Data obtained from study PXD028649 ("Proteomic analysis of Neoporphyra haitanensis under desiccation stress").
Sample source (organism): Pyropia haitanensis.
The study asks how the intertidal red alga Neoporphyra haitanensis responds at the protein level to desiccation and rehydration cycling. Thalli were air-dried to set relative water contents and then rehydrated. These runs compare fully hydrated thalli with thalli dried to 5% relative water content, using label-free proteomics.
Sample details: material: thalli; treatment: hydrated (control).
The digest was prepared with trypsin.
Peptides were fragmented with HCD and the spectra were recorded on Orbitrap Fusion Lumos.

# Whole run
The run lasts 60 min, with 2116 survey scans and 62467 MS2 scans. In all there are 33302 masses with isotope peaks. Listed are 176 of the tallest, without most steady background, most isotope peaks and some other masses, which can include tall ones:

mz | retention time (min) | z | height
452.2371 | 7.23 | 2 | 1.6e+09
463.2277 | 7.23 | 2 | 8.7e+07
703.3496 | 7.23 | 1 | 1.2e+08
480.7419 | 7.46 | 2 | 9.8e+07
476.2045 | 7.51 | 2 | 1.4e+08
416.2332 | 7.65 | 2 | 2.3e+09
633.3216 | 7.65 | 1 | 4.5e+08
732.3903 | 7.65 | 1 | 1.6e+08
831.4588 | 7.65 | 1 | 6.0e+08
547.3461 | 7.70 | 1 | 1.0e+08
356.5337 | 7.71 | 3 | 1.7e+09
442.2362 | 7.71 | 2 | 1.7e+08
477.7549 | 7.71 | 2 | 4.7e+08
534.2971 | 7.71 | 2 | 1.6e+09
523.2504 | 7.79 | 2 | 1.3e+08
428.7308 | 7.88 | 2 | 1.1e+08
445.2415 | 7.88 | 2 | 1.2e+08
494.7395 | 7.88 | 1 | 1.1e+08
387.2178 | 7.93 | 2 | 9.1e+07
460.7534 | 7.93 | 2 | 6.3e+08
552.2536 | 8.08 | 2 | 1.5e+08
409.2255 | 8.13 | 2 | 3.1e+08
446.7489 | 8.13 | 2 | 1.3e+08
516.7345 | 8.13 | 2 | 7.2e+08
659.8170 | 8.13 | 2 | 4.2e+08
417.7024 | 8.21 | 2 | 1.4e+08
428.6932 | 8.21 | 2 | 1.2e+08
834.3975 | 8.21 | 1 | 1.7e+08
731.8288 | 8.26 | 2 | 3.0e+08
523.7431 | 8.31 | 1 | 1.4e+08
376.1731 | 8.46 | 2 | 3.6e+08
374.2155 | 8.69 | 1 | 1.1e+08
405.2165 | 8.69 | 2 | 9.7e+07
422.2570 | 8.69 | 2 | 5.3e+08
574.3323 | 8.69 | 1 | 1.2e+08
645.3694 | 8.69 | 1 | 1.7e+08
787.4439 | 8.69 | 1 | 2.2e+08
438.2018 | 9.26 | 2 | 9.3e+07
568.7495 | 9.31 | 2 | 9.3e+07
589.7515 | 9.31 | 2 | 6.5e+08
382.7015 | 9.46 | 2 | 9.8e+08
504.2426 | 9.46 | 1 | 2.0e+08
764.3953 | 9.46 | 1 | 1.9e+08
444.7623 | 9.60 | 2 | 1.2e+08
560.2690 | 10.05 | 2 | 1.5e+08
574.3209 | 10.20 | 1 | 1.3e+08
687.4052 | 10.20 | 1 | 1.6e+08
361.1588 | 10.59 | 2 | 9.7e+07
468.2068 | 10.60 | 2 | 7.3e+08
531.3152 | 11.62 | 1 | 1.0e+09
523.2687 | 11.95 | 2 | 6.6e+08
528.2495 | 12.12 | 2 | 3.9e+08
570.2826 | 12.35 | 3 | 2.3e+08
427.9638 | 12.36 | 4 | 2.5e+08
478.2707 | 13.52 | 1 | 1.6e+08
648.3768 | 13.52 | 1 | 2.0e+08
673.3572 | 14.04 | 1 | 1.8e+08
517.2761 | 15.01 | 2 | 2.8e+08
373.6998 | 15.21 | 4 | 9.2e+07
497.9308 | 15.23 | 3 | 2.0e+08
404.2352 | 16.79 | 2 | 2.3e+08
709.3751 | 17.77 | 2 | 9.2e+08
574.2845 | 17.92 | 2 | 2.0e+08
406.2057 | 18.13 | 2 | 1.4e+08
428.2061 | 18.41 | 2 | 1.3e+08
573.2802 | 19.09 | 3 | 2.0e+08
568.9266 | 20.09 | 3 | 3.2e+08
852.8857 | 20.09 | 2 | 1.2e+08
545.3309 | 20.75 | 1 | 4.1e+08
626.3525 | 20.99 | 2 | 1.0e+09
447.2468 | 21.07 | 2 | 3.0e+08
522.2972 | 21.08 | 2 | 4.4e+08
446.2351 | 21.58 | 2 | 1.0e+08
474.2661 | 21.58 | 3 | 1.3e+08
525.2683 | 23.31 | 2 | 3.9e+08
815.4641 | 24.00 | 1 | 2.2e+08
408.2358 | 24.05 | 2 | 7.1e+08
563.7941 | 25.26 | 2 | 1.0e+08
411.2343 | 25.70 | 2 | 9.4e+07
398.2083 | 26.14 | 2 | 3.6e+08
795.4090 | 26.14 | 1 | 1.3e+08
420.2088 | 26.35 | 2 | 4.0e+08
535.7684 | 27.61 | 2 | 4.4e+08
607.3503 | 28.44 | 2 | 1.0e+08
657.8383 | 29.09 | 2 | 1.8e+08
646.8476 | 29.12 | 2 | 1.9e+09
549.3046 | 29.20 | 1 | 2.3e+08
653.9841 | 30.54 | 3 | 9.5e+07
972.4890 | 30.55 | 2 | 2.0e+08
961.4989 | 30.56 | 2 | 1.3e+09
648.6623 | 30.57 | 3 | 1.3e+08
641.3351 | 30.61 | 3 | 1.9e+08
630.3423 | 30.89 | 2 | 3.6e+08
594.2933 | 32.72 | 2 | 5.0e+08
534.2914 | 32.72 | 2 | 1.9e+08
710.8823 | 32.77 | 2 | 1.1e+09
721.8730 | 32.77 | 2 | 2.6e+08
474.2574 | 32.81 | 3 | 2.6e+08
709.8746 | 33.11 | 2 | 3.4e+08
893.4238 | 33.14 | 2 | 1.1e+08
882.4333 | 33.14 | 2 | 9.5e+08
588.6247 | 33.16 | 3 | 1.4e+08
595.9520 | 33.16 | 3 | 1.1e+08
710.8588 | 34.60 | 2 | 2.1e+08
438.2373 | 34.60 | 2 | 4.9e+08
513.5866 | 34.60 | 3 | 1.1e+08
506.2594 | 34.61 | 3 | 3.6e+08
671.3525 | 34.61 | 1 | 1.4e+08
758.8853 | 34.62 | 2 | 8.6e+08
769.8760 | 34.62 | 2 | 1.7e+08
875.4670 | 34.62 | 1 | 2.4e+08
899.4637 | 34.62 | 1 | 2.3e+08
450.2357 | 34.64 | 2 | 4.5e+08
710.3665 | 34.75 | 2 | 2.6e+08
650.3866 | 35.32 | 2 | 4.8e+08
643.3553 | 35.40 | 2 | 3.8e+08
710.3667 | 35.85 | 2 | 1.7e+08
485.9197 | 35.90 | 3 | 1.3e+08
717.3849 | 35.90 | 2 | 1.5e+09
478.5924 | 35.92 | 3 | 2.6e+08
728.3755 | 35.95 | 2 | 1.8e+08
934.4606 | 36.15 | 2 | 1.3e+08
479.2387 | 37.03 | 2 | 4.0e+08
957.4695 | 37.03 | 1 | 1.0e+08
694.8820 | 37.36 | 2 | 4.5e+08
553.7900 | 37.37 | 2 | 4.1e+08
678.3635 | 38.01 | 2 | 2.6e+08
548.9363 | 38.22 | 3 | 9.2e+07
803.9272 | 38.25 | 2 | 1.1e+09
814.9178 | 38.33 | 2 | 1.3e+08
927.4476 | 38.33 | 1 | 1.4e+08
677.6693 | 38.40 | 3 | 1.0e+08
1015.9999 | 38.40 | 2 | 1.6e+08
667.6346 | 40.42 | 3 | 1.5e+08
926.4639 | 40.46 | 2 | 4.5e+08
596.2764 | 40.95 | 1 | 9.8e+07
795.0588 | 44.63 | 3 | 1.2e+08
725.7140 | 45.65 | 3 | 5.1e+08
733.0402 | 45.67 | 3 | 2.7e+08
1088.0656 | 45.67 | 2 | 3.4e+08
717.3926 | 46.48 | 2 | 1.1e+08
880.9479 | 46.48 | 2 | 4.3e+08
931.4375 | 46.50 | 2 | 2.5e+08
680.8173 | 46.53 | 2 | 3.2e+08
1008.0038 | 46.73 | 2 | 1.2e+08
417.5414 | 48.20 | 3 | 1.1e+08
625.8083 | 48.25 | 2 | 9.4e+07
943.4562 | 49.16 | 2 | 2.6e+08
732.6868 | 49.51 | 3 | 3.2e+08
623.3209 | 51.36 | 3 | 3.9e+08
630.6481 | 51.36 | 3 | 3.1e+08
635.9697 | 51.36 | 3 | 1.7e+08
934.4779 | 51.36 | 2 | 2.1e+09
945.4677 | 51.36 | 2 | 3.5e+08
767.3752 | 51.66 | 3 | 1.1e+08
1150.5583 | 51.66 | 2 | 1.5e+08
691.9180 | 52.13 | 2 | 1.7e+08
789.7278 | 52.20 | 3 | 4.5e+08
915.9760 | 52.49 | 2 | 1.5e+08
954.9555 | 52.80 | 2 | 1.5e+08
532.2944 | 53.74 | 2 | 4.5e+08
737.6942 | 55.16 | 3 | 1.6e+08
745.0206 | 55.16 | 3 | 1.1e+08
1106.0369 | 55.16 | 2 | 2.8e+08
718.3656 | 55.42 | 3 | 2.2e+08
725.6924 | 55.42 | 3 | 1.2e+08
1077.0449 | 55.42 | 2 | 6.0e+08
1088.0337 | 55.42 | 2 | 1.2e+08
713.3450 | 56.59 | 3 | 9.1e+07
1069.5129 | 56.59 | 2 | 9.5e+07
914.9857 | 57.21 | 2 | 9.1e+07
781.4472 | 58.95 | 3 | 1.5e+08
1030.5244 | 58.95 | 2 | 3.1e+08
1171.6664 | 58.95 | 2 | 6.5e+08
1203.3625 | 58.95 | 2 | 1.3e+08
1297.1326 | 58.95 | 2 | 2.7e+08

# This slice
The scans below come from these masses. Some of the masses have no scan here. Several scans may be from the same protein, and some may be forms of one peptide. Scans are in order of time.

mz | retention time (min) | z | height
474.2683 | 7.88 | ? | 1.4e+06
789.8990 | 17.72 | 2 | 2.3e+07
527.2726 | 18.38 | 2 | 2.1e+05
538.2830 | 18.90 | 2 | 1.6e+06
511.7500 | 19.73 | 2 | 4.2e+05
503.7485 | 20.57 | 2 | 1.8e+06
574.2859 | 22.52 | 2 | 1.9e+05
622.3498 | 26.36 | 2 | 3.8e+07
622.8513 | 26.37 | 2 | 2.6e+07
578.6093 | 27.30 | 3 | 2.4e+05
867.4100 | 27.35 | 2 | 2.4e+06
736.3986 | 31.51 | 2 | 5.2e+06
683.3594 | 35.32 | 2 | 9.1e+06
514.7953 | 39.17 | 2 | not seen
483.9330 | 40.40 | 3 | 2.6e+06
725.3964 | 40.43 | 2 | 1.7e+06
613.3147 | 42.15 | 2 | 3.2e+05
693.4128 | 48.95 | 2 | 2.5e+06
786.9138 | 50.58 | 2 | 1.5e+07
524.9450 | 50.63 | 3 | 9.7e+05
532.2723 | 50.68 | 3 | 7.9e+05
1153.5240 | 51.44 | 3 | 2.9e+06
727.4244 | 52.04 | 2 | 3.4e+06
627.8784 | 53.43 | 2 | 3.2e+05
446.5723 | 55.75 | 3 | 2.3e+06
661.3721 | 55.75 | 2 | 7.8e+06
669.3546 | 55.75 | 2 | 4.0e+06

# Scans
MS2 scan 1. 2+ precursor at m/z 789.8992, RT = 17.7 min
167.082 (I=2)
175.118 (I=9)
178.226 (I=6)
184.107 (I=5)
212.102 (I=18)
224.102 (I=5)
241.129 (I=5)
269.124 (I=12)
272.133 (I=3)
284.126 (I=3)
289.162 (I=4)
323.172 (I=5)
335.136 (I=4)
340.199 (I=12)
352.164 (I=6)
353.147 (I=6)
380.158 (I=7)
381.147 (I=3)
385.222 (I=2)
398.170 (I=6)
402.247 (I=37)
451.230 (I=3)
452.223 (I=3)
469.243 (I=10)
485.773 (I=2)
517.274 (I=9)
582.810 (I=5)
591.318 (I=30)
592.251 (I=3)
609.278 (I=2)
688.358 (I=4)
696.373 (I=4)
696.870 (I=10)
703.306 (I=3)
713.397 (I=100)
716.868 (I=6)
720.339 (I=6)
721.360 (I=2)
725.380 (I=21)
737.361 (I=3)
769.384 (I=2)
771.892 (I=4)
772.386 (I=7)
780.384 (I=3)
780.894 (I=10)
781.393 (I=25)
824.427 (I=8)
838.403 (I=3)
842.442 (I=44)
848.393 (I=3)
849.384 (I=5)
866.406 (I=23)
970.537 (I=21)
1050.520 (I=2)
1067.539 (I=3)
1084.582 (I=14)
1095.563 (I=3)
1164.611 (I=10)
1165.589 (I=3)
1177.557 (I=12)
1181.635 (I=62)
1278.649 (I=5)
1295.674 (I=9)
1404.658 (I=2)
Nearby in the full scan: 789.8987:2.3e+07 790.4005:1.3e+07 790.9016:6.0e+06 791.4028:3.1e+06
Top candidate: [Acetyl]-SGPNPNKEPVDLNR
Reliability: 99%
From: Photosystem II reaction center protein L (psbL, Q1XD98, Pyropia yezoensis)
Fragment assignments: y1 at 175.12 | y2 at 289.16 | y3 at 402.25 | y4 at 517.27 | y6 at 713.40 | y7 at 842.44 | y8 at 970.54 | y8^2 at 485.77 | y9 at 1084.58 | y10 at 1181.64 | y10^2 at 591.32 | y11 at 1295.67 | y12^2 at 696.87 | y13^2 at 725.38 | b3 at 284.13 | b4 at 398.17 | b7 at 737.36 | b8 at 866.41 | b11 at 1177.56 | y2-17 at 272.13 | y3-17 at 385.22 | y6-17 at 696.37 | y7-18 at 824.43 | y10-17 at 1164.61 | y10-17^2 at 582.81 | y11-17 at 1278.65 | y12-17^2 at 688.36 | y13-17^2 at 716.87 | b4-18 at 380.16 | b4-17 at 381.15 | b7-17 at 720.34 | b8-18 at 848.39 | b8-17 at 849.38 | precursor-18^2 at 780.89 | precursor-17^2 at 781.39 | internal-PN-28 at 184.11 | internal-PN at 212.10 | internal-GPN at 269.12 | internal-PNK at 340.20 | internal-PNKE at 469.24

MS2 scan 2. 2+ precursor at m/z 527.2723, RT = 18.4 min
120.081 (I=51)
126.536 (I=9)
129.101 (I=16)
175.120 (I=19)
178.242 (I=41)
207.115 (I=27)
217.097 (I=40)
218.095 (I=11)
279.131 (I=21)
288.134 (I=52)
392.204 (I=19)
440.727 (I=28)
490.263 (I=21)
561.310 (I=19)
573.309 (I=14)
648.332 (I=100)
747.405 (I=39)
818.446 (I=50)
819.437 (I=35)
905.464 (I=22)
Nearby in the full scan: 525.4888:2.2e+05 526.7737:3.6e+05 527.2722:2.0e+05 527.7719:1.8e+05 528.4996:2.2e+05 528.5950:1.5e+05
Top candidate: FSAVSASEVR at M+1
Reliability: 90%
From: Mitogen-activated protein kinase 1 (A0A3G2FR01, Pyropia haitanensis)
Fragment assignments: y1 at 175.12 | y4 at 490.26 | y5 at 561.31 | y6 at 648.33 | y7 at 747.41 | y8 at 818.45 | y9 at 905.46 | b2-18 at 217.10 | b3-18 at 288.13 | a2 at 207.12 | imm(F) at 120.08

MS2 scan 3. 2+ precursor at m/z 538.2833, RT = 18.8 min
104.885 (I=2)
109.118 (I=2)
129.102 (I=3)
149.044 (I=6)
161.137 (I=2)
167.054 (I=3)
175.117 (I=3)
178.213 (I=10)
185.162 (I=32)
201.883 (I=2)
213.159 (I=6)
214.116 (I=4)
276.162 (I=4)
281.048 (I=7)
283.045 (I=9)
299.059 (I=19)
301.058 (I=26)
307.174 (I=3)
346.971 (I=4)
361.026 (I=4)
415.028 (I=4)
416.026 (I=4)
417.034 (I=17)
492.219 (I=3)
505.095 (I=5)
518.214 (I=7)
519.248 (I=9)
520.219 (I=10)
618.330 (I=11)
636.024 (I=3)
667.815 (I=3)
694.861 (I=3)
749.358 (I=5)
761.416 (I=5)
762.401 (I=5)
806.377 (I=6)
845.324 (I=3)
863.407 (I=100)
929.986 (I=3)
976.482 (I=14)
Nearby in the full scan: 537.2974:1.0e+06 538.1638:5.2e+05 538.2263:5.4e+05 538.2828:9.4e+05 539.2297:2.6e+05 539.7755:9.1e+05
Top candidate: VLGGMVNETR
Reliability: 99%
From: Uncharacterized protein (I4F81_001442, A0ACC3BLP7, Pyropia yezoensis)
Fragment assignments: y1 at 175.12 | y2 at 276.16 | y4 at 519.25 | y6 at 749.36 | y7 at 806.38 | y8 at 863.41 | y9 at 976.48 | b2 at 213.16 | a2 at 185.16 | internal-VN at 214.12

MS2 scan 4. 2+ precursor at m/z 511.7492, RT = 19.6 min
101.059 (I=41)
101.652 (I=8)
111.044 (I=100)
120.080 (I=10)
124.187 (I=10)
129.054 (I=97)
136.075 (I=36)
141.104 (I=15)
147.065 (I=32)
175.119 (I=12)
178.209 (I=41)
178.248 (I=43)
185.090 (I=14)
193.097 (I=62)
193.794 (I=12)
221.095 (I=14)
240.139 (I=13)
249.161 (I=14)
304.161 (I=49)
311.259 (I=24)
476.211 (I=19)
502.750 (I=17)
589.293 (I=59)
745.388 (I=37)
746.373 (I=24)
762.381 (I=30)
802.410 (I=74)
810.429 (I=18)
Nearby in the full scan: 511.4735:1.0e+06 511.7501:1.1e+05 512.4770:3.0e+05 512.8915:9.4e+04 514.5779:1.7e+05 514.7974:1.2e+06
Top candidate: GYGGVLGDER
Reliability: 99%
From: Uncharacterized protein (I4F81_007547, A0ACC3C5J2, Pyropia yezoensis)
Fragment assignments: y1 at 175.12 | y2 at 304.16 | y4 at 476.21 | y5 at 589.29 | y7 at 745.39 | y8 at 802.41 | b2 at 221.10 | a2 at 193.10 | precursor-18^2 at 502.75 | imm(Y) at 136.08

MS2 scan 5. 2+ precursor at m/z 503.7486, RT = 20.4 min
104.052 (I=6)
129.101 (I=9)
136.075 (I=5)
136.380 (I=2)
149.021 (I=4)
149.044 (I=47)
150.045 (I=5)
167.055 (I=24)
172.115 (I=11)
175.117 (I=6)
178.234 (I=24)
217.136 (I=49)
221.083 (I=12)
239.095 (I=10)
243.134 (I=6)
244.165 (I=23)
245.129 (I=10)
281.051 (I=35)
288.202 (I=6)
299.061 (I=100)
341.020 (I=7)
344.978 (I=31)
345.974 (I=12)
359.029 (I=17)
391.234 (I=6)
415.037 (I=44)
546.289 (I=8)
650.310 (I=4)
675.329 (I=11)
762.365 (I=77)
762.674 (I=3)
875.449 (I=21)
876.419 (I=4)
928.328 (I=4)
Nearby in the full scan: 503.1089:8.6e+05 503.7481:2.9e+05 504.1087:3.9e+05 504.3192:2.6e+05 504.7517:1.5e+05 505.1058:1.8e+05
Top candidate: MLSEEELR
Reliability: 99%
From: Uncharacterized protein (I4F81_004576, A0ACC3BVU0, Pyropia yezoensis)
Fragment assignments: y1 at 175.12 | y2 at 288.20 | y4 at 546.29 | y5 at 675.33 | y6 at 762.37 | y7 at 875.45 | b2 at 245.13 | a2 at 217.14 | imm(M) at 104.05

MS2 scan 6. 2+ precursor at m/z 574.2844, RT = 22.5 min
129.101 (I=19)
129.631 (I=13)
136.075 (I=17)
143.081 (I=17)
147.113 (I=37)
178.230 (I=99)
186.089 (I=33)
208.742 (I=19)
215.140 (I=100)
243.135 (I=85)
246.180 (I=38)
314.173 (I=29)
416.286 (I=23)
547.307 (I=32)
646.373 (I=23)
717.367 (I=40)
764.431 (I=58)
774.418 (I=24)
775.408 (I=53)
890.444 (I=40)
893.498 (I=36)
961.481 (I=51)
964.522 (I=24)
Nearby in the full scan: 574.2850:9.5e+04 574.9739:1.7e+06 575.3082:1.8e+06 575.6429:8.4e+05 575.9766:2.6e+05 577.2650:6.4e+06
Top candidate: ANADEVQLMR at M+1
Reliability: 99%
From: Mitogen-activated protein kinase 1 (A0A3G2FR01, Pyropia haitanensis)
Fragment assignments: y4 at 547.31 | y5 at 646.37 | y6 at 775.41 | y7 at 890.44 | y8 at 961.48 | b2 at 186.09

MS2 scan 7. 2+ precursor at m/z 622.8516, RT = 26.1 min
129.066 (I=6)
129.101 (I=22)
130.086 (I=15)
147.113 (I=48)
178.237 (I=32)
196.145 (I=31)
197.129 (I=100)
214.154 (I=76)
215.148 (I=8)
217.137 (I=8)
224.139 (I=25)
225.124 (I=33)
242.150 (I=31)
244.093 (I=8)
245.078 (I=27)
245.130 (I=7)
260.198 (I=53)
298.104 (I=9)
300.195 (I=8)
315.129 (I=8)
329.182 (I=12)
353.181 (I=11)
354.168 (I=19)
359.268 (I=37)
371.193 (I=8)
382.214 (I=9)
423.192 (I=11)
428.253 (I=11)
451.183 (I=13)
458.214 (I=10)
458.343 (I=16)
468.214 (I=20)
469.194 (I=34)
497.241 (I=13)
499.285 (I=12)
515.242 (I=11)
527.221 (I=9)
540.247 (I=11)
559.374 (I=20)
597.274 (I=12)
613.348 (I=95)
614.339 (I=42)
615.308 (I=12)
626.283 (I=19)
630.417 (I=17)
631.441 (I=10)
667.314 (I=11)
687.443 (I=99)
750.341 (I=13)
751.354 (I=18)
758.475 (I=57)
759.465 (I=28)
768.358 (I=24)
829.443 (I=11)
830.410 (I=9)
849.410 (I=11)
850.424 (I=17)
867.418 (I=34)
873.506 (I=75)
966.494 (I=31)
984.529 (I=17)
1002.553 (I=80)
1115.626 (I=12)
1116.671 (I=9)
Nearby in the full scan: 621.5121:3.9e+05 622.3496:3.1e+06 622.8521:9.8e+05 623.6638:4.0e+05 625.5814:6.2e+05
Top candidate: QLEDAGATVVIK at M+1
Reliability: 99%
From: Large ribosomal subunit protein bL12c (rpl12, M9PR03, Pyropia haitanensis)
Fragment assignments: y1 at 147.11 | y2 at 260.20 | y3 at 359.27 | y5 at 559.37 | y6 at 630.42 | y7 at 687.44 | y8 at 758.48 | y9 at 873.51 | y10 at 1002.55 | y11 at 1115.63 | b2 at 242.15 | b3 at 371.19 | y1-18 at 129.10 | y1-17 at 130.09 | y9-18^2 at 428.25 | y10-18 at 984.53 | b2-18 at 224.14 | b2-17 at 225.12 | b3-18 at 353.18 | b3-17 at 354.17 | b4-18 at 468.21 | b4-17 at 469.19 | b7-18 at 667.31 | b8-18 at 768.36 | b9-18 at 867.42 | b10-18 at 966.49 | a2 at 214.15 | precursor-18^2 at 613.35 | internal-AG at 129.07 | internal-DAG at 244.09 | internal-ED at 245.08 | internal-TVV at 300.20 | internal-DAGA at 315.13 | internal-GATV at 329.18

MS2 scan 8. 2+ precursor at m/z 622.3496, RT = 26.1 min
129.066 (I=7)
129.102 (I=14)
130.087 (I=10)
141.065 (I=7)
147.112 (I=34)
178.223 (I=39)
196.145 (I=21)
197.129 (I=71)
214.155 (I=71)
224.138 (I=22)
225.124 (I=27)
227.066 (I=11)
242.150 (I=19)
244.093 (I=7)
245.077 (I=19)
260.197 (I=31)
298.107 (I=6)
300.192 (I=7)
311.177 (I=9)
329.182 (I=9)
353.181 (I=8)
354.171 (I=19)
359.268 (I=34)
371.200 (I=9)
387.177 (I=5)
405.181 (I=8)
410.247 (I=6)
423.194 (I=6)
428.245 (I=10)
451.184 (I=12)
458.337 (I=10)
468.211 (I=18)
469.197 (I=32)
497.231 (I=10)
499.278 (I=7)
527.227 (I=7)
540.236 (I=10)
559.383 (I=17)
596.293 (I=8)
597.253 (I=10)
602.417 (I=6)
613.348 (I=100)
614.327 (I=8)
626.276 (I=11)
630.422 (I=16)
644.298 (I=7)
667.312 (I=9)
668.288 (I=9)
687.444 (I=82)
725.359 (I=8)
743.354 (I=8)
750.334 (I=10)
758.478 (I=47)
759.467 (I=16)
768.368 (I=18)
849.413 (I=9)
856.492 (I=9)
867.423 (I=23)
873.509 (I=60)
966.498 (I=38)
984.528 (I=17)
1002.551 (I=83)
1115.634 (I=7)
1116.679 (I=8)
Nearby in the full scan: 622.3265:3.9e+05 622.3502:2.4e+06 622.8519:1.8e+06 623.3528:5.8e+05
Top candidate: QLEDAGATVVIK
Reliability: 98%
From: Large ribosomal subunit protein bL12c (rpl12, M9PR03, Pyropia haitanensis)
Fragment assignments: y1 at 147.11 | y2 at 260.20 | y3 at 359.27 | y4 at 458.34 | y5 at 559.38 | y6 at 630.42 | y7 at 687.44 | y8 at 758.48 | y9 at 873.51 | y10 at 1002.55 | y11 at 1115.63 | b2 at 242.15 | y1-18 at 129.10 | y1-17 at 130.09 | y9-17 at 856.49 | y9-18^2 at 428.25 | y10-18 at 984.53 | b2-18 at 224.14 | b2-17 at 225.12 | b3-18 at 353.18 | b3-17 at 354.17 | b4-18 at 468.21 | b4-17 at 469.20 | b5-17 at 540.24 | b6-17 at 597.25 | b7-18 at 667.31 | b7-17 at 668.29 | b9-18 at 867.42 | b10-18 at 966.50 | a2 at 214.16 | precursor-18^2 at 613.35 | internal-AG at 129.07 | internal-ED-18 at 227.07 | internal-DAG at 244.09 | internal-ED at 245.08 | internal-TVV at 300.19 | internal-GATV at 329.18

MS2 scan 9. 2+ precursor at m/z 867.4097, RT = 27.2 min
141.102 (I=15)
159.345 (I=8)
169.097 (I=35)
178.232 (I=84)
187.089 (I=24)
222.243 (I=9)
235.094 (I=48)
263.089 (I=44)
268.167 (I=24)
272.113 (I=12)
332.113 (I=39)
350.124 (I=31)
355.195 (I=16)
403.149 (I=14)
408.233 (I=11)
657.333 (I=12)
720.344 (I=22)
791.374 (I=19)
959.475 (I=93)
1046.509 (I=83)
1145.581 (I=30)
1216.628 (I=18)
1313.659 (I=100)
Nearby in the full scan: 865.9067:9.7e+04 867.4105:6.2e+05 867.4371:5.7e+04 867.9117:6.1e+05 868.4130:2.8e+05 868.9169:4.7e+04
Top candidate: MMSAPAVSPAASEVEEK
Reliability: 99%
From: Large ribosomal subunit protein bL12c (rpl12, M9PR03, Pyropia haitanensis)
Fragment assignments: y6 at 720.34 | y7 at 791.37 | y9 at 959.48 | y10 at 1046.51 | y11 at 1145.58 | y12 at 1216.63 | y13 at 1313.66 | y13^2 at 657.33 | b2 at 263.09 | b3 at 350.12 | b3-18 at 332.11 | b4-18 at 403.15 | a2 at 235.09 | internal-AP-28 at 141.10 | internal-AP at 169.10 | internal-PAV at 268.17

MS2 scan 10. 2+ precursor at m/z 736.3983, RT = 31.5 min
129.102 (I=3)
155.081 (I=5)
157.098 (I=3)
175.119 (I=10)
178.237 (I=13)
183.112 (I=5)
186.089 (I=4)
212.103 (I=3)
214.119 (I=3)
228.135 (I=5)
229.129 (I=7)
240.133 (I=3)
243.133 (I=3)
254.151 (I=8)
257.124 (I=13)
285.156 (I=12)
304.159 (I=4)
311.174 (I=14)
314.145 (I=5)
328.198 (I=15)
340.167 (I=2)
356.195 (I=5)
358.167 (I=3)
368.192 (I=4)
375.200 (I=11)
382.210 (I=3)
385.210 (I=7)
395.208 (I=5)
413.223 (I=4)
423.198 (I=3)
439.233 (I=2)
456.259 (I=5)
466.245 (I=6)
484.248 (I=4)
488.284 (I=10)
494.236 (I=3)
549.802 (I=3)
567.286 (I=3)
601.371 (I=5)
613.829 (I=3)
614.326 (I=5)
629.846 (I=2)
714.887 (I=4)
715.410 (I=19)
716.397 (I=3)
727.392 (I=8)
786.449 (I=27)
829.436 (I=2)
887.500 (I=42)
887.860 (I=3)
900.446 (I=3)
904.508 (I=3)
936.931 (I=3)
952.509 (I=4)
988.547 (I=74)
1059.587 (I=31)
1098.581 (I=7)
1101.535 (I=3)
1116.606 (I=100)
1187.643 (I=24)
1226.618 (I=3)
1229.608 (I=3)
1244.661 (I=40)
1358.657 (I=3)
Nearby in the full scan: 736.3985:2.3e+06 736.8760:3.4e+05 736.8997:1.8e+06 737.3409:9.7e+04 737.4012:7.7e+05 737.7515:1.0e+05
Top candidate: AGVGAGATTANLLAER
Reliability: 99%
From: Uncharacterized protein (I4F81_001442, A0ACC3BLP7, Pyropia yezoensis)
Fragment assignments: y1 at 175.12 | y2 at 304.16 | y3 at 375.20 | y4 at 488.28 | y5 at 601.37 | y6 at 715.41 | y7 at 786.45 | y8 at 887.50 | y9 at 988.55 | y10 at 1059.59 | y11 at 1116.61 | y12 at 1187.64 | y13 at 1244.66 | b3 at 228.14 | b4 at 285.16 | b5 at 356.20 | b7 at 484.25 | y3-17 at 358.17 | y11-18 at 1098.58 | y11-18^2 at 549.80 | y13-18^2 at 613.83 | y13-17^2 at 614.33 | b6-18 at 395.21 | b7-18 at 466.25 | b8-18 at 567.29 | a5 at 328.20 | a7 at 456.26 | precursor-18^2 at 727.39 | internal-GV-28 at 129.10 | internal-GV at 157.10 | internal-AN at 186.09 | internal-GVG at 214.12 | internal-GAGA at 257.12

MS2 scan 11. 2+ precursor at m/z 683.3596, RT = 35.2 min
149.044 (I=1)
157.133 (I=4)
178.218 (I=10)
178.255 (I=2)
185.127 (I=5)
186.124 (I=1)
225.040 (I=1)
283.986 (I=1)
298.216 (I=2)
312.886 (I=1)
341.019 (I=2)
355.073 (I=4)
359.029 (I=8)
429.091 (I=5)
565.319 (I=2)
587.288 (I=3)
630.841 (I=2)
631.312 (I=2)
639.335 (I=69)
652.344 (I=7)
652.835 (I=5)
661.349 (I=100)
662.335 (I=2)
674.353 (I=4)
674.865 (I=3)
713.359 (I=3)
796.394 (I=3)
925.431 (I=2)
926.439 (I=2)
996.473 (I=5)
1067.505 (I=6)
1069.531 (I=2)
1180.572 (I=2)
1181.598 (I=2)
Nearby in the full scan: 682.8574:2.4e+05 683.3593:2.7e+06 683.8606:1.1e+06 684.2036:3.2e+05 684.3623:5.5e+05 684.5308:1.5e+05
Top candidate: ALLAAEEEYVTR at M+1
Reliability: 85%
From: Uncharacterized protein (I4F81_004965, A0ACC3BXH9, Pyropia yezoensis)
Fragment assignments: y6 at 796.39 | y7 at 925.43 | y8 at 996.47 | y9 at 1067.51 | y10 at 1180.57 | b2 at 185.13 | b3 at 298.22 | a2 at 157.13 | precursor-17^2 at 674.35 | y7 13C at 926.44

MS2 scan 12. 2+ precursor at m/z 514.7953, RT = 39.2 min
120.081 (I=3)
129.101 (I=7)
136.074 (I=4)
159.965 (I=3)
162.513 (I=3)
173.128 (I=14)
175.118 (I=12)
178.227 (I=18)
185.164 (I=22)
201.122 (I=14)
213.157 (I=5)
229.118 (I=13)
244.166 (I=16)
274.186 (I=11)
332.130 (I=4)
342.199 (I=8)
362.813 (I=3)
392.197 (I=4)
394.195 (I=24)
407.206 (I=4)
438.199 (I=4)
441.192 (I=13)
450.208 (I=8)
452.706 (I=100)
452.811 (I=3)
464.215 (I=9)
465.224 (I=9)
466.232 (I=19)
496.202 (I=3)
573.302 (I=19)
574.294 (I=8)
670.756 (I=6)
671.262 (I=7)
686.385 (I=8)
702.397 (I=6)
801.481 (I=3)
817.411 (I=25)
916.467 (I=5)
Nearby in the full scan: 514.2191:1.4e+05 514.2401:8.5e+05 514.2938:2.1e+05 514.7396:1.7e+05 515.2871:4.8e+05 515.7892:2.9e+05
Top candidate: DLLLPSDVR at M+1
Reliability: 99%
From: Mitogen-activated protein kinase 1 (A0A3G2FR01, Pyropia haitanensis)
Fragment assignments: y1 at 175.12 | y2 at 274.19 | y5 at 573.30 | y6 at 686.39 | b2 at 229.12 | b3 at 342.20 | a2 at 201.12

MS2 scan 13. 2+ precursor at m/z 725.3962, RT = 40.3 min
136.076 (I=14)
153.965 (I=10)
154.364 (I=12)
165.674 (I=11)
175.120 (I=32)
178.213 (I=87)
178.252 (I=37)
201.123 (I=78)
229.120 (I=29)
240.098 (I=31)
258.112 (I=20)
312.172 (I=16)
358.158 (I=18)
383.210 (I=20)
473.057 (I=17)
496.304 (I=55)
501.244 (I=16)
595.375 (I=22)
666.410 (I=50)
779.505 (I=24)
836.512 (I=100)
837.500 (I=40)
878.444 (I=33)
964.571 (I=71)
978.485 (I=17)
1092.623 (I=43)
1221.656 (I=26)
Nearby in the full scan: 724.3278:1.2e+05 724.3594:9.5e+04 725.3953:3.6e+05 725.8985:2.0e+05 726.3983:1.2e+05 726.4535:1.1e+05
Top candidate: DIEQQGLAVLAHR
Reliability: 99%
From: Uncharacterized protein (I4F81_001442, A0ACC3BLP7, Pyropia yezoensis)
Fragment assignments: y1 at 175.12 | y2 at 312.17 | y3 at 383.21 | y4 at 496.30 | y5 at 595.38 | y6 at 666.41 | y8 at 836.51 | y9 at 964.57 | y10 at 1092.62 | y11 at 1221.66 | b2 at 229.12 | b3 at 358.16 | a2 at 201.12

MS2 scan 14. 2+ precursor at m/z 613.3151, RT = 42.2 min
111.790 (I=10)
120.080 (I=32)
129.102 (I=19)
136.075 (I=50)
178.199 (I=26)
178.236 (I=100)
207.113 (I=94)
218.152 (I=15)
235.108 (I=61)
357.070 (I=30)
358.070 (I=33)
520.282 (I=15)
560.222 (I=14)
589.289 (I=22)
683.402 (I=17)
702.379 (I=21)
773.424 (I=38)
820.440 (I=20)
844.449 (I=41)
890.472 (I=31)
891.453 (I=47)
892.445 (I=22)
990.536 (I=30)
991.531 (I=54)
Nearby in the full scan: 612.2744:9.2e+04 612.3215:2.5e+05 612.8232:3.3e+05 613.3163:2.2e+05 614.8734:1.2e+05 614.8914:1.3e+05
Top candidate: AYFAALDEAVR
Reliability: 95%
From: Uncharacterized protein (I4F81_004965, A0ACC3BXH9, Pyropia yezoensis)
Fragment assignments: y5 at 589.29 | y6 at 702.38 | y7 at 773.42 | y8 at 844.45 | y9 at 991.53 | b2 at 235.11 | a2 at 207.11 | imm(F) at 120.08 | imm(Y) at 136.08

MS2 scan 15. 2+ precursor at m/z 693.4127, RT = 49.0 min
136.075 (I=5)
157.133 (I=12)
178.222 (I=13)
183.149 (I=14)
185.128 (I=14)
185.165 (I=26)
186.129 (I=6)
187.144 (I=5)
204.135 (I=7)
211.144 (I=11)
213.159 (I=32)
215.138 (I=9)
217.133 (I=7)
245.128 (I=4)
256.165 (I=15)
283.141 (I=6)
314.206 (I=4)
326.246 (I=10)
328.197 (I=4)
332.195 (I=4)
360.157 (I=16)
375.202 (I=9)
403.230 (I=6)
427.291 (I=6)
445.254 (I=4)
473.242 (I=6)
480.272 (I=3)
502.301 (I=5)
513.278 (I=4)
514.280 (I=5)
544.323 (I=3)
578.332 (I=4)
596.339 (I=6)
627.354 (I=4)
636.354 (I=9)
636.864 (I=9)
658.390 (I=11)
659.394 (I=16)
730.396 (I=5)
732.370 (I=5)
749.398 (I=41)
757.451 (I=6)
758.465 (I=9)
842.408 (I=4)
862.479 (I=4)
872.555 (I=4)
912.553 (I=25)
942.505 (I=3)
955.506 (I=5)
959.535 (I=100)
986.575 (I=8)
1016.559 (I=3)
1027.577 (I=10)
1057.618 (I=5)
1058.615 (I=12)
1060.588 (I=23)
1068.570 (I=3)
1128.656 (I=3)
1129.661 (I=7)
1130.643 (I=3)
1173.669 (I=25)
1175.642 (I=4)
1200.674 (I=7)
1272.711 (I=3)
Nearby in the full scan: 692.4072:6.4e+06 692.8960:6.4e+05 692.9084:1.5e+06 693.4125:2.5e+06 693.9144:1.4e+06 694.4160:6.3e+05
Top candidate: IVLTPIPLNYSR
Reliability: 99%
From: Uncharacterized protein (I4F81_001442, A0ACC3BLP7, Pyropia yezoensis)
Fragment assignments: y6 at 749.40 | y6^2 at 375.20 | y7 at 862.48 | y8 at 959.54 | y8^2 at 480.27 | y9 at 1060.59 | y10 at 1173.67 | y11^2 at 636.86 | b2 at 213.16 | b3 at 326.25 | b4 at 427.29 | y2-17 at 245.13 | y6-17 at 732.37 | y8-17 at 942.51 | y10-18^2 at 578.33 | a2 at 185.17 | internal-LT-28 at 187.14 | internal-LT at 215.14 | imm(Y) at 136.08
Probably mixed in: IPFDPGQSIILGK (2+, m/z 692.90): y2 at 204.14 | b2 at 211.14 | b4 at 473.24 | b8 at 842.41 | y9 at 912.55 | y10 at 1027.58 | b10 at 1068.57

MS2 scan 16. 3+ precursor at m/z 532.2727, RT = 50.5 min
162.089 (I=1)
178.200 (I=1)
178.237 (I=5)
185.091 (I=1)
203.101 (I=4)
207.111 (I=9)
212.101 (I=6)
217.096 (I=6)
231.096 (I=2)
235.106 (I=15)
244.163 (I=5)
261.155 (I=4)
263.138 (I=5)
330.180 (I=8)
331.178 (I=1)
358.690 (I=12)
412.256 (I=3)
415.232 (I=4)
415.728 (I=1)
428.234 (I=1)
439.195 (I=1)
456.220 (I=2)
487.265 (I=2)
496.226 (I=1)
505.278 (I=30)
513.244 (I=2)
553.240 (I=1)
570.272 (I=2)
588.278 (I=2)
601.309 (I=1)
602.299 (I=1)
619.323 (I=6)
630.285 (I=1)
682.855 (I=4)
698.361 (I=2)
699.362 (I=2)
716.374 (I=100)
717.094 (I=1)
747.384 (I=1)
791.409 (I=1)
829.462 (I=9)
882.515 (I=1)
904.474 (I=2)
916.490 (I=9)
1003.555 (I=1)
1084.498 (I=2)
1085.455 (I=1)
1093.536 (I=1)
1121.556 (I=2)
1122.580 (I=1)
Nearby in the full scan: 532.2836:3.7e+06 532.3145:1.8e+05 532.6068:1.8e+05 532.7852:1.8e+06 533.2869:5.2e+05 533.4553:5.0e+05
Top candidate: TEFDVVLEEVPAPK with a sodium ion in place of a proton (+21.982 Da) (unlocalised)
Reliability: 40%
From: Large ribosomal subunit protein bL12c (rpl12, M9PR03, Pyropia haitanensis), if the peptide is right
Fragment assignments: y2 at 244.16 | y4 at 412.26 | y8 at 904.47 | y9 at 1003.56 | y12^2 at 682.86 | y13^2 at 747.38 | b2 at 231.10 | b9 at 1084.50 | a2 at 203.10

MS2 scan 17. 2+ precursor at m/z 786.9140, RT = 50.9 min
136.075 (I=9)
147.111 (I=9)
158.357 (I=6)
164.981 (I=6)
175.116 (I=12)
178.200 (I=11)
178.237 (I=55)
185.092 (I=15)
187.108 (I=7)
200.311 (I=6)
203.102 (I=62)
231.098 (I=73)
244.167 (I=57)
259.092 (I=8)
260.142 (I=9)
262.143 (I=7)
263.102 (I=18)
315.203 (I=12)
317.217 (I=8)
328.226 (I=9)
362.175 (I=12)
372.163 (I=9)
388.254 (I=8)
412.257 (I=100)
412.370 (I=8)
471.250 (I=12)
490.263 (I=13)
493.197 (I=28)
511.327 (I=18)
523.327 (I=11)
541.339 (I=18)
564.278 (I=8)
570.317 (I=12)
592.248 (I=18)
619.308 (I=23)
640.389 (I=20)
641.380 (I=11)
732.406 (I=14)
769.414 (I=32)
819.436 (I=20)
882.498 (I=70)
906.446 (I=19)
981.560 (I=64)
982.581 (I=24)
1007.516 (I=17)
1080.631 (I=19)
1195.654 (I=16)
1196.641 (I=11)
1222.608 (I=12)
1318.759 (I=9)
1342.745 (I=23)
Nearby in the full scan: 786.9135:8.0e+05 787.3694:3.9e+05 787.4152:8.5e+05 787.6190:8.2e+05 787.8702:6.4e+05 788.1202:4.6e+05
Top candidate: TEFDVVLEEVPAPK
Reliability: 99%
From: Large ribosomal subunit protein bL12c (rpl12, M9PR03, Pyropia haitanensis)
Fragment assignments: y1 at 147.11 | y2 at 244.17 | y3 at 315.20 | y4 at 412.26 | y5 at 511.33 | y7 at 769.41 | y8 at 882.50 | y9 at 981.56 | y10 at 1080.63 | y11 at 1195.65 | y12 at 1342.75 | b2 at 231.10 | b4 at 493.20 | a2 at 203.10 | internal-EE at 259.09 | internal-FD at 263.10 | internal-FDV at 362.18 | internal-VLEE at 471.25

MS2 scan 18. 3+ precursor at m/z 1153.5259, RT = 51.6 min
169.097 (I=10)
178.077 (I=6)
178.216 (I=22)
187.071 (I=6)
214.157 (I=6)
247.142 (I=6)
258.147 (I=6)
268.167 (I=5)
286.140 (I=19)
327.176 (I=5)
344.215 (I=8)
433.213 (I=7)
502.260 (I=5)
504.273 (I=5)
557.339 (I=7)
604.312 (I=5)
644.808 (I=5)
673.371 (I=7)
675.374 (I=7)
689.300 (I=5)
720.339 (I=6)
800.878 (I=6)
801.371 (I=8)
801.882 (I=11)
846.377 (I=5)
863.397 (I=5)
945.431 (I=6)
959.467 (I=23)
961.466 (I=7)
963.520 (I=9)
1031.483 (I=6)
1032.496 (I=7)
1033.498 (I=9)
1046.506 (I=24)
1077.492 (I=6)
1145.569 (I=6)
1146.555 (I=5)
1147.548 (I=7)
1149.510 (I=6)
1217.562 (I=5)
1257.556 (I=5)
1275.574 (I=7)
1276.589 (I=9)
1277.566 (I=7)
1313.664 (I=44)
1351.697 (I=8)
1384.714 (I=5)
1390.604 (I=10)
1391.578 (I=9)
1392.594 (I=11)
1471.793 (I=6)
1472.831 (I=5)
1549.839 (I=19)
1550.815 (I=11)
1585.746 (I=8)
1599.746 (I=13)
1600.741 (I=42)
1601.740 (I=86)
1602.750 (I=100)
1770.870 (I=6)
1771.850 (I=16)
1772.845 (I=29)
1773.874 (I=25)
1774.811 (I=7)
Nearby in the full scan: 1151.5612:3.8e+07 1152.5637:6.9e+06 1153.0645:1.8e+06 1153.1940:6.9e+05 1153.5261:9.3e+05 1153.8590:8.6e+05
Top candidate: QIEETFDVDASAATGGMMMSAPAVSPAASEVEEK at M+2
Reliability: 90%
From: Large ribosomal subunit protein bL12c (rpl12, M9PR03, Pyropia haitanensis)
Fragment assignments: y4 at 504.27 | y6 at 720.34 | y9 at 959.47 | y10 at 1046.51 | y11 at 1145.57 | y13 at 1313.66 | y14 at 1384.71 | y16 at 1602.75 | y16^2 at 801.88 | b9 at 1077.49 | y2-18 at 258.15 | y16-17 at 1585.75 | y21-18^2 at 1031.48 | b8-17 at 945.43 | a2 at 214.16 | internal-PAV at 268.17 | internal-VDA at 286.14

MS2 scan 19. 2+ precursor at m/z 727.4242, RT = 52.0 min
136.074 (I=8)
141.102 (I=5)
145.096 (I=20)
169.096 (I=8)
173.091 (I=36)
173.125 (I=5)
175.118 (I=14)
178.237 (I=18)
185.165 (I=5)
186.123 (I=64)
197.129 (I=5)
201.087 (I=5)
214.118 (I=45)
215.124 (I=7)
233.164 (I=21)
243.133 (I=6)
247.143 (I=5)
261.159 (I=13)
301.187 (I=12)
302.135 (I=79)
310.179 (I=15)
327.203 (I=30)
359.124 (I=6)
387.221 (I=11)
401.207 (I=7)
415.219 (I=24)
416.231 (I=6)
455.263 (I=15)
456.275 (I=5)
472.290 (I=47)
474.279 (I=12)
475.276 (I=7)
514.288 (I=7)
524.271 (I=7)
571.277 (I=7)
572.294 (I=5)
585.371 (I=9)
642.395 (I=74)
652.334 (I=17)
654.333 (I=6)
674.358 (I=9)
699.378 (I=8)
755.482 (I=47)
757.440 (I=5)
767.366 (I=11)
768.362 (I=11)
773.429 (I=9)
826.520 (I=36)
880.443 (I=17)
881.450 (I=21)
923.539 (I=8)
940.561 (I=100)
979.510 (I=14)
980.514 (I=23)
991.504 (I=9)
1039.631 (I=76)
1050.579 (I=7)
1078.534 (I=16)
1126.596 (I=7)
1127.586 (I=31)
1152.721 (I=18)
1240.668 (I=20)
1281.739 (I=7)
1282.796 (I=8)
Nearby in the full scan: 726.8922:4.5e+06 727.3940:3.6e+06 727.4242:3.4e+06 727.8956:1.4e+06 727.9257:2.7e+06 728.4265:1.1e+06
Top candidate: TAEIVNALGLPSLR
Reliability: 99%
From: Uncharacterized protein (I4F81_004576, A0ACC3BVU0, Pyropia yezoensis)
Fragment assignments: y1 at 175.12 | y4 at 472.29 | y5 at 585.37 | y6 at 642.40 | y7 at 755.48 | y8 at 826.52 | y9 at 940.56 | y10 at 1039.63 | y11 at 1152.72 | y12 at 1281.74 | b2 at 173.09 | b3 at 302.14 | b4 at 415.22 | b5 at 514.29 | b7 at 699.38 | y4-17 at 455.26 | y9-17 at 923.54 | a2 at 145.10 | internal-AE at 201.09 | internal-EI at 243.13
Probably mixed in: NVLFVIDGADVYK (2+, m/z 726.89): b2 at 214.12 | y2 at 310.18 | b3 at 327.20 | y4 at 524.27 | y6 at 652.33 | y8 at 880.44 | y9 at 979.51

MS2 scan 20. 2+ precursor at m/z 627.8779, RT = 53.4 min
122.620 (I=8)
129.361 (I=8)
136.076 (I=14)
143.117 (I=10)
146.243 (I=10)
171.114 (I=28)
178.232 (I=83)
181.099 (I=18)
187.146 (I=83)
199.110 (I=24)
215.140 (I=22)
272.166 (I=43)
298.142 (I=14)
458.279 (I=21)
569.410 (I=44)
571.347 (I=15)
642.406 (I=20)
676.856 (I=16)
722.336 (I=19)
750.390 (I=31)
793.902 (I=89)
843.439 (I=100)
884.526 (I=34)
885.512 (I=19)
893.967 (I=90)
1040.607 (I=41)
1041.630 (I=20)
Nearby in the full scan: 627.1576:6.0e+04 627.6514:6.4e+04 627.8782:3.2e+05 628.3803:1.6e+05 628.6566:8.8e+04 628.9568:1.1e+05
Top candidate: TLGVWEPLIVK
Reliability: 90%
From: Uncharacterized protein (I4F81_004965, A0ACC3BXH9, Pyropia yezoensis)
Fragment assignments: y5 at 569.41 | y7 at 884.53 | y9 at 1040.61 | b2 at 215.14 | b3 at 272.17 | a2 at 187.15

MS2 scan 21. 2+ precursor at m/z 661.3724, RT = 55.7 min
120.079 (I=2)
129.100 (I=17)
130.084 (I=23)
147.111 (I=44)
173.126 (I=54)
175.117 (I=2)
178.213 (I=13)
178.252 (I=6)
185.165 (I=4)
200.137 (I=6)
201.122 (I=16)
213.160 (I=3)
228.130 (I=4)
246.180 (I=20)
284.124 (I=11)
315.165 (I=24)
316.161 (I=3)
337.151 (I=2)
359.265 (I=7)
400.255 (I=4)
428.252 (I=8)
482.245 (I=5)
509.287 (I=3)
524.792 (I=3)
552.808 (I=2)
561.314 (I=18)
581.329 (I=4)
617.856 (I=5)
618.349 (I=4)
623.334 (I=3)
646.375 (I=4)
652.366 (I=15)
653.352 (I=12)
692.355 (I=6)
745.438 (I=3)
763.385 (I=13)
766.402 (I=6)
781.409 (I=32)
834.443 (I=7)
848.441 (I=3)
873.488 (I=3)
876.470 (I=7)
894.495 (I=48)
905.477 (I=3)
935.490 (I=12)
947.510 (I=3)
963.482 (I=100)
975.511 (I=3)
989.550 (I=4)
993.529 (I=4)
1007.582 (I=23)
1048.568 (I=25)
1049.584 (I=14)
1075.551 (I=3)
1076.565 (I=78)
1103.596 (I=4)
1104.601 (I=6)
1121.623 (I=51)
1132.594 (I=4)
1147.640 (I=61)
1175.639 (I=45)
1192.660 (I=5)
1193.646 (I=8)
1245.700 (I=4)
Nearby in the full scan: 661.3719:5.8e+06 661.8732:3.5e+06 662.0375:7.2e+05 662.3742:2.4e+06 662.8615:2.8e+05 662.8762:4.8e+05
Top candidate: SLNLLEAAELVK, carrying a sodium ion in place of a proton (+21.982 Da) at an undetermined site
Reliability: 90%
From: Large ribosomal subunit protein bL12c (rpl12, M9PR03, Pyropia haitanensis)
Fragment assignments: y1 at 147.11 | y2 at 246.18 | y3 at 359.27 | y7 at 781.41 | y8 at 894.50 | y9 at 1007.58 | y10 at 1121.62 | y10^2 at 561.31 | y11^2 at 617.86 | b2 at 201.12 | b3 at 315.17 | b4 at 428.25 | b6 at 692.36 | b7 at 763.39 | b8 at 834.44 | b9 at 963.48 | b10 at 1076.57 | b11 at 1175.64 | y1-17 at 130.08 | y8-18 at 876.47 | y9-18 at 989.55 | y10-18 at 1103.60 | y10-17 at 1104.60 | y10-17^2 at 552.81 | a2 at 173.13 | a4 at 400.26 | a10 at 1048.57 | a11 at 1147.64 | precursor-18^2 at 652.37 | internal-LV-28 at 185.17 | internal-LV at 213.16

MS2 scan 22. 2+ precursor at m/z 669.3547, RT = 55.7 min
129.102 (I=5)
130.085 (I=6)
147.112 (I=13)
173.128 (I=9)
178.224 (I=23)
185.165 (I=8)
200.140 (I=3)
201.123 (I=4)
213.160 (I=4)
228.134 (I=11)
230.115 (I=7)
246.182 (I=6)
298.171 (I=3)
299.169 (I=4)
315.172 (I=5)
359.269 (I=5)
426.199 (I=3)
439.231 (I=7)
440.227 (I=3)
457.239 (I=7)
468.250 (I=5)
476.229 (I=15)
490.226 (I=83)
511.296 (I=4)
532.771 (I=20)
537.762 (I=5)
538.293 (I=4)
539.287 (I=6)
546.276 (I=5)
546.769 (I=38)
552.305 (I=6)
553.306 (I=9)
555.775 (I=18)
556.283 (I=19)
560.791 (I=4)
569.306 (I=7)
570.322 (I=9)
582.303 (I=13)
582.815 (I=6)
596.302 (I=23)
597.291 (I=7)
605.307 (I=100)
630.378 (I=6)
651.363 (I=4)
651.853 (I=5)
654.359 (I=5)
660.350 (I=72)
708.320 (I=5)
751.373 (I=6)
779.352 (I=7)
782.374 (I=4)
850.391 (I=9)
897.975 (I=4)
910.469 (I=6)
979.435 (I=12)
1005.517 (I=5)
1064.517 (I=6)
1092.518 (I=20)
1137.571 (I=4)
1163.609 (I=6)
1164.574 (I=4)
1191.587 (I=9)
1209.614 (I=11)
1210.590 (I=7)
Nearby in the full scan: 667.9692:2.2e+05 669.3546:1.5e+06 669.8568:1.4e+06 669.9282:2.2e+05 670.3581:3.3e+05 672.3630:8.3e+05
Compared with scan 21, this peptide measures about 15.96 Da heavier. The peaks in common include scan 21's b2, b3, y1, y2 and y3. Shifted by that mass: that scan's b6 to 708.32, b7 to 779.35, b8 to 850.39, b9 to 979.44, b10 to 1092.52.
Top candidate: SLNLLEAAELVK + a calcium ion in place of two protons (+37.947 Da) (site open)
Reliability: 90%
From: Large ribosomal subunit protein bL12c (rpl12, M9PR03, Pyropia haitanensis)
Fragment assignments: y1 at 147.11 | y2 at 246.18 | y3 at 359.27 | y6 at 630.38 | y8 at 910.47 | y10 at 1137.57 | y10^2 at 569.31 | b2 at 201.12 | b3 at 315.17 | b6 at 708.32 | b7 at 779.35 | b8 at 850.39 | b9 at 979.44 | b10 at 1092.52 | b11 at 1191.59 | y1-18 at 129.10 | y1-17 at 130.09 | y9-18 at 1005.52 | y10-17^2 at 560.79 | a2 at 173.13 | precursor-18^2 at 660.35

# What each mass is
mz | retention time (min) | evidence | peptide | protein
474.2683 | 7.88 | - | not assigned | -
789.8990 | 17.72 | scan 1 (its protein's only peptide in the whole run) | [Acetyl]-SGPNPNKEPVDLNR | psbL (rests on one peptide)
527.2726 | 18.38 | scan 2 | FSAVSASEVR at M+1 | Mitogen-activated protein kinase 1 (A0A3G2FR01)
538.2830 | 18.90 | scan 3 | VLGGMVNETR | Uncharacterized protein (A0ACC3BLP7)
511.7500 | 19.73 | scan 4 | GYGGVLGDER | Uncharacterized protein (A0ACC3C5J2)
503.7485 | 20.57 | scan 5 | MLSEEELR | Uncharacterized protein (A0ACC3BVU0)
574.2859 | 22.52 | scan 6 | ANADEVQLMR at M+1 | Mitogen-activated protein kinase 1 (A0A3G2FR01)
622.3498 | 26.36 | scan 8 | QLEDAGATVVIK | rpl12
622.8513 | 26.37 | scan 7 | QLEDAGATVVIK at M+1 | rpl12
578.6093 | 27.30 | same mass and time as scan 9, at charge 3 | MMSAPAVSPAASEVEEK | rpl12
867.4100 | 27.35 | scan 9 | MMSAPAVSPAASEVEEK | rpl12
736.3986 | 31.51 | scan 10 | AGVGAGATTANLLAER | Uncharacterized protein (A0ACC3BLP7)
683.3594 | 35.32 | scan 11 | ALLAAEEEYVTR at M+1 | Uncharacterized protein (A0ACC3BXH9)
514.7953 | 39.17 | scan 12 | DLLLPSDVR at M+1 | Mitogen-activated protein kinase 1 (A0A3G2FR01)
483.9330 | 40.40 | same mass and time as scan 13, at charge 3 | DIEQQGLAVLAHR | Uncharacterized protein (A0ACC3BLP7)
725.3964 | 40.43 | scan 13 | DIEQQGLAVLAHR | Uncharacterized protein (A0ACC3BLP7)
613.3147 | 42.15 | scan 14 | AYFAALDEAVR | Uncharacterized protein (A0ACC3BXH9)
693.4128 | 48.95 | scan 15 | IVLTPIPLNYSR | Uncharacterized protein (A0ACC3BLP7)
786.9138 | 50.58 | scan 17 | TEFDVVLEEVPAPK | rpl12
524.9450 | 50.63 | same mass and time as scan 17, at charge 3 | TEFDVVLEEVPAPK | rpl12
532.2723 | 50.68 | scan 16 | TEFDVVLEEVPAPK plus a sodium ion in place of a proton (+21.982 Da), site not determined (only a guess) | rpl12, if the peptide is right
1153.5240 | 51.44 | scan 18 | QIEETFDVDASAATGGMMMSAPAVSPAASEVEEK at M+2 | rpl12
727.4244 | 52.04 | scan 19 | TAEIVNALGLPSLR | Uncharacterized protein (A0ACC3BVU0)
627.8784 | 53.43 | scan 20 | TLGVWEPLIVK | Uncharacterized protein (A0ACC3BXH9)
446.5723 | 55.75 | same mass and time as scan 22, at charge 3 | SLNLLEAAELVK plus a calcium ion in place of two protons (+37.947 Da), site not determined | rpl12
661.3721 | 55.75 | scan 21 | SLNLLEAAELVK with a sodium ion in place of a proton (+21.982 Da); the site is not settled | rpl12
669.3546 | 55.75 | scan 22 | SLNLLEAAELVK and a calcium ion in place of two protons (+37.947 Da), position not fixed by the fragments | rpl12

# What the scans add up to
- Scans 2, 6 and 12: 3 peptides of Mitogen-activated protein kinase 1 (A0A3G2FR01, Pyropia haitanensis). These scans cover residues 77-85, 274-283 and 423-432 of its 471 residues.
- Scans 3, 10, 13 and 15: 4 peptides of Uncharacterized protein (I4F81_001442, A0ACC3BLP7, Pyropia yezoensis). These scans cover residues 392-401, 489-504, 524-535 and 604-616 of its 643 residues.
- Scans 5 and 19: 2 peptides of Uncharacterized protein (I4F81_004576, A0ACC3BVU0, Pyropia yezoensis). These scans cover residues 110-117 and 136-149 of its 180 residues.
- Scans 7, 8, 9, 17, 18, 21 and 22: 5 peptides of Large ribosomal subunit protein bL12c (rpl12, M9PR03, Pyropia haitanensis). These scans cover residues 14-73 and 118-129 of its 129 residues. Scan 16 may belong here too.
- Scans 11, 14 and 20: 3 peptides of Uncharacterized protein (I4F81_004965, A0ACC3BXH9, Pyropia yezoensis). These scans cover residues 80-90, 221-232 and 450-460 of its 502 residues.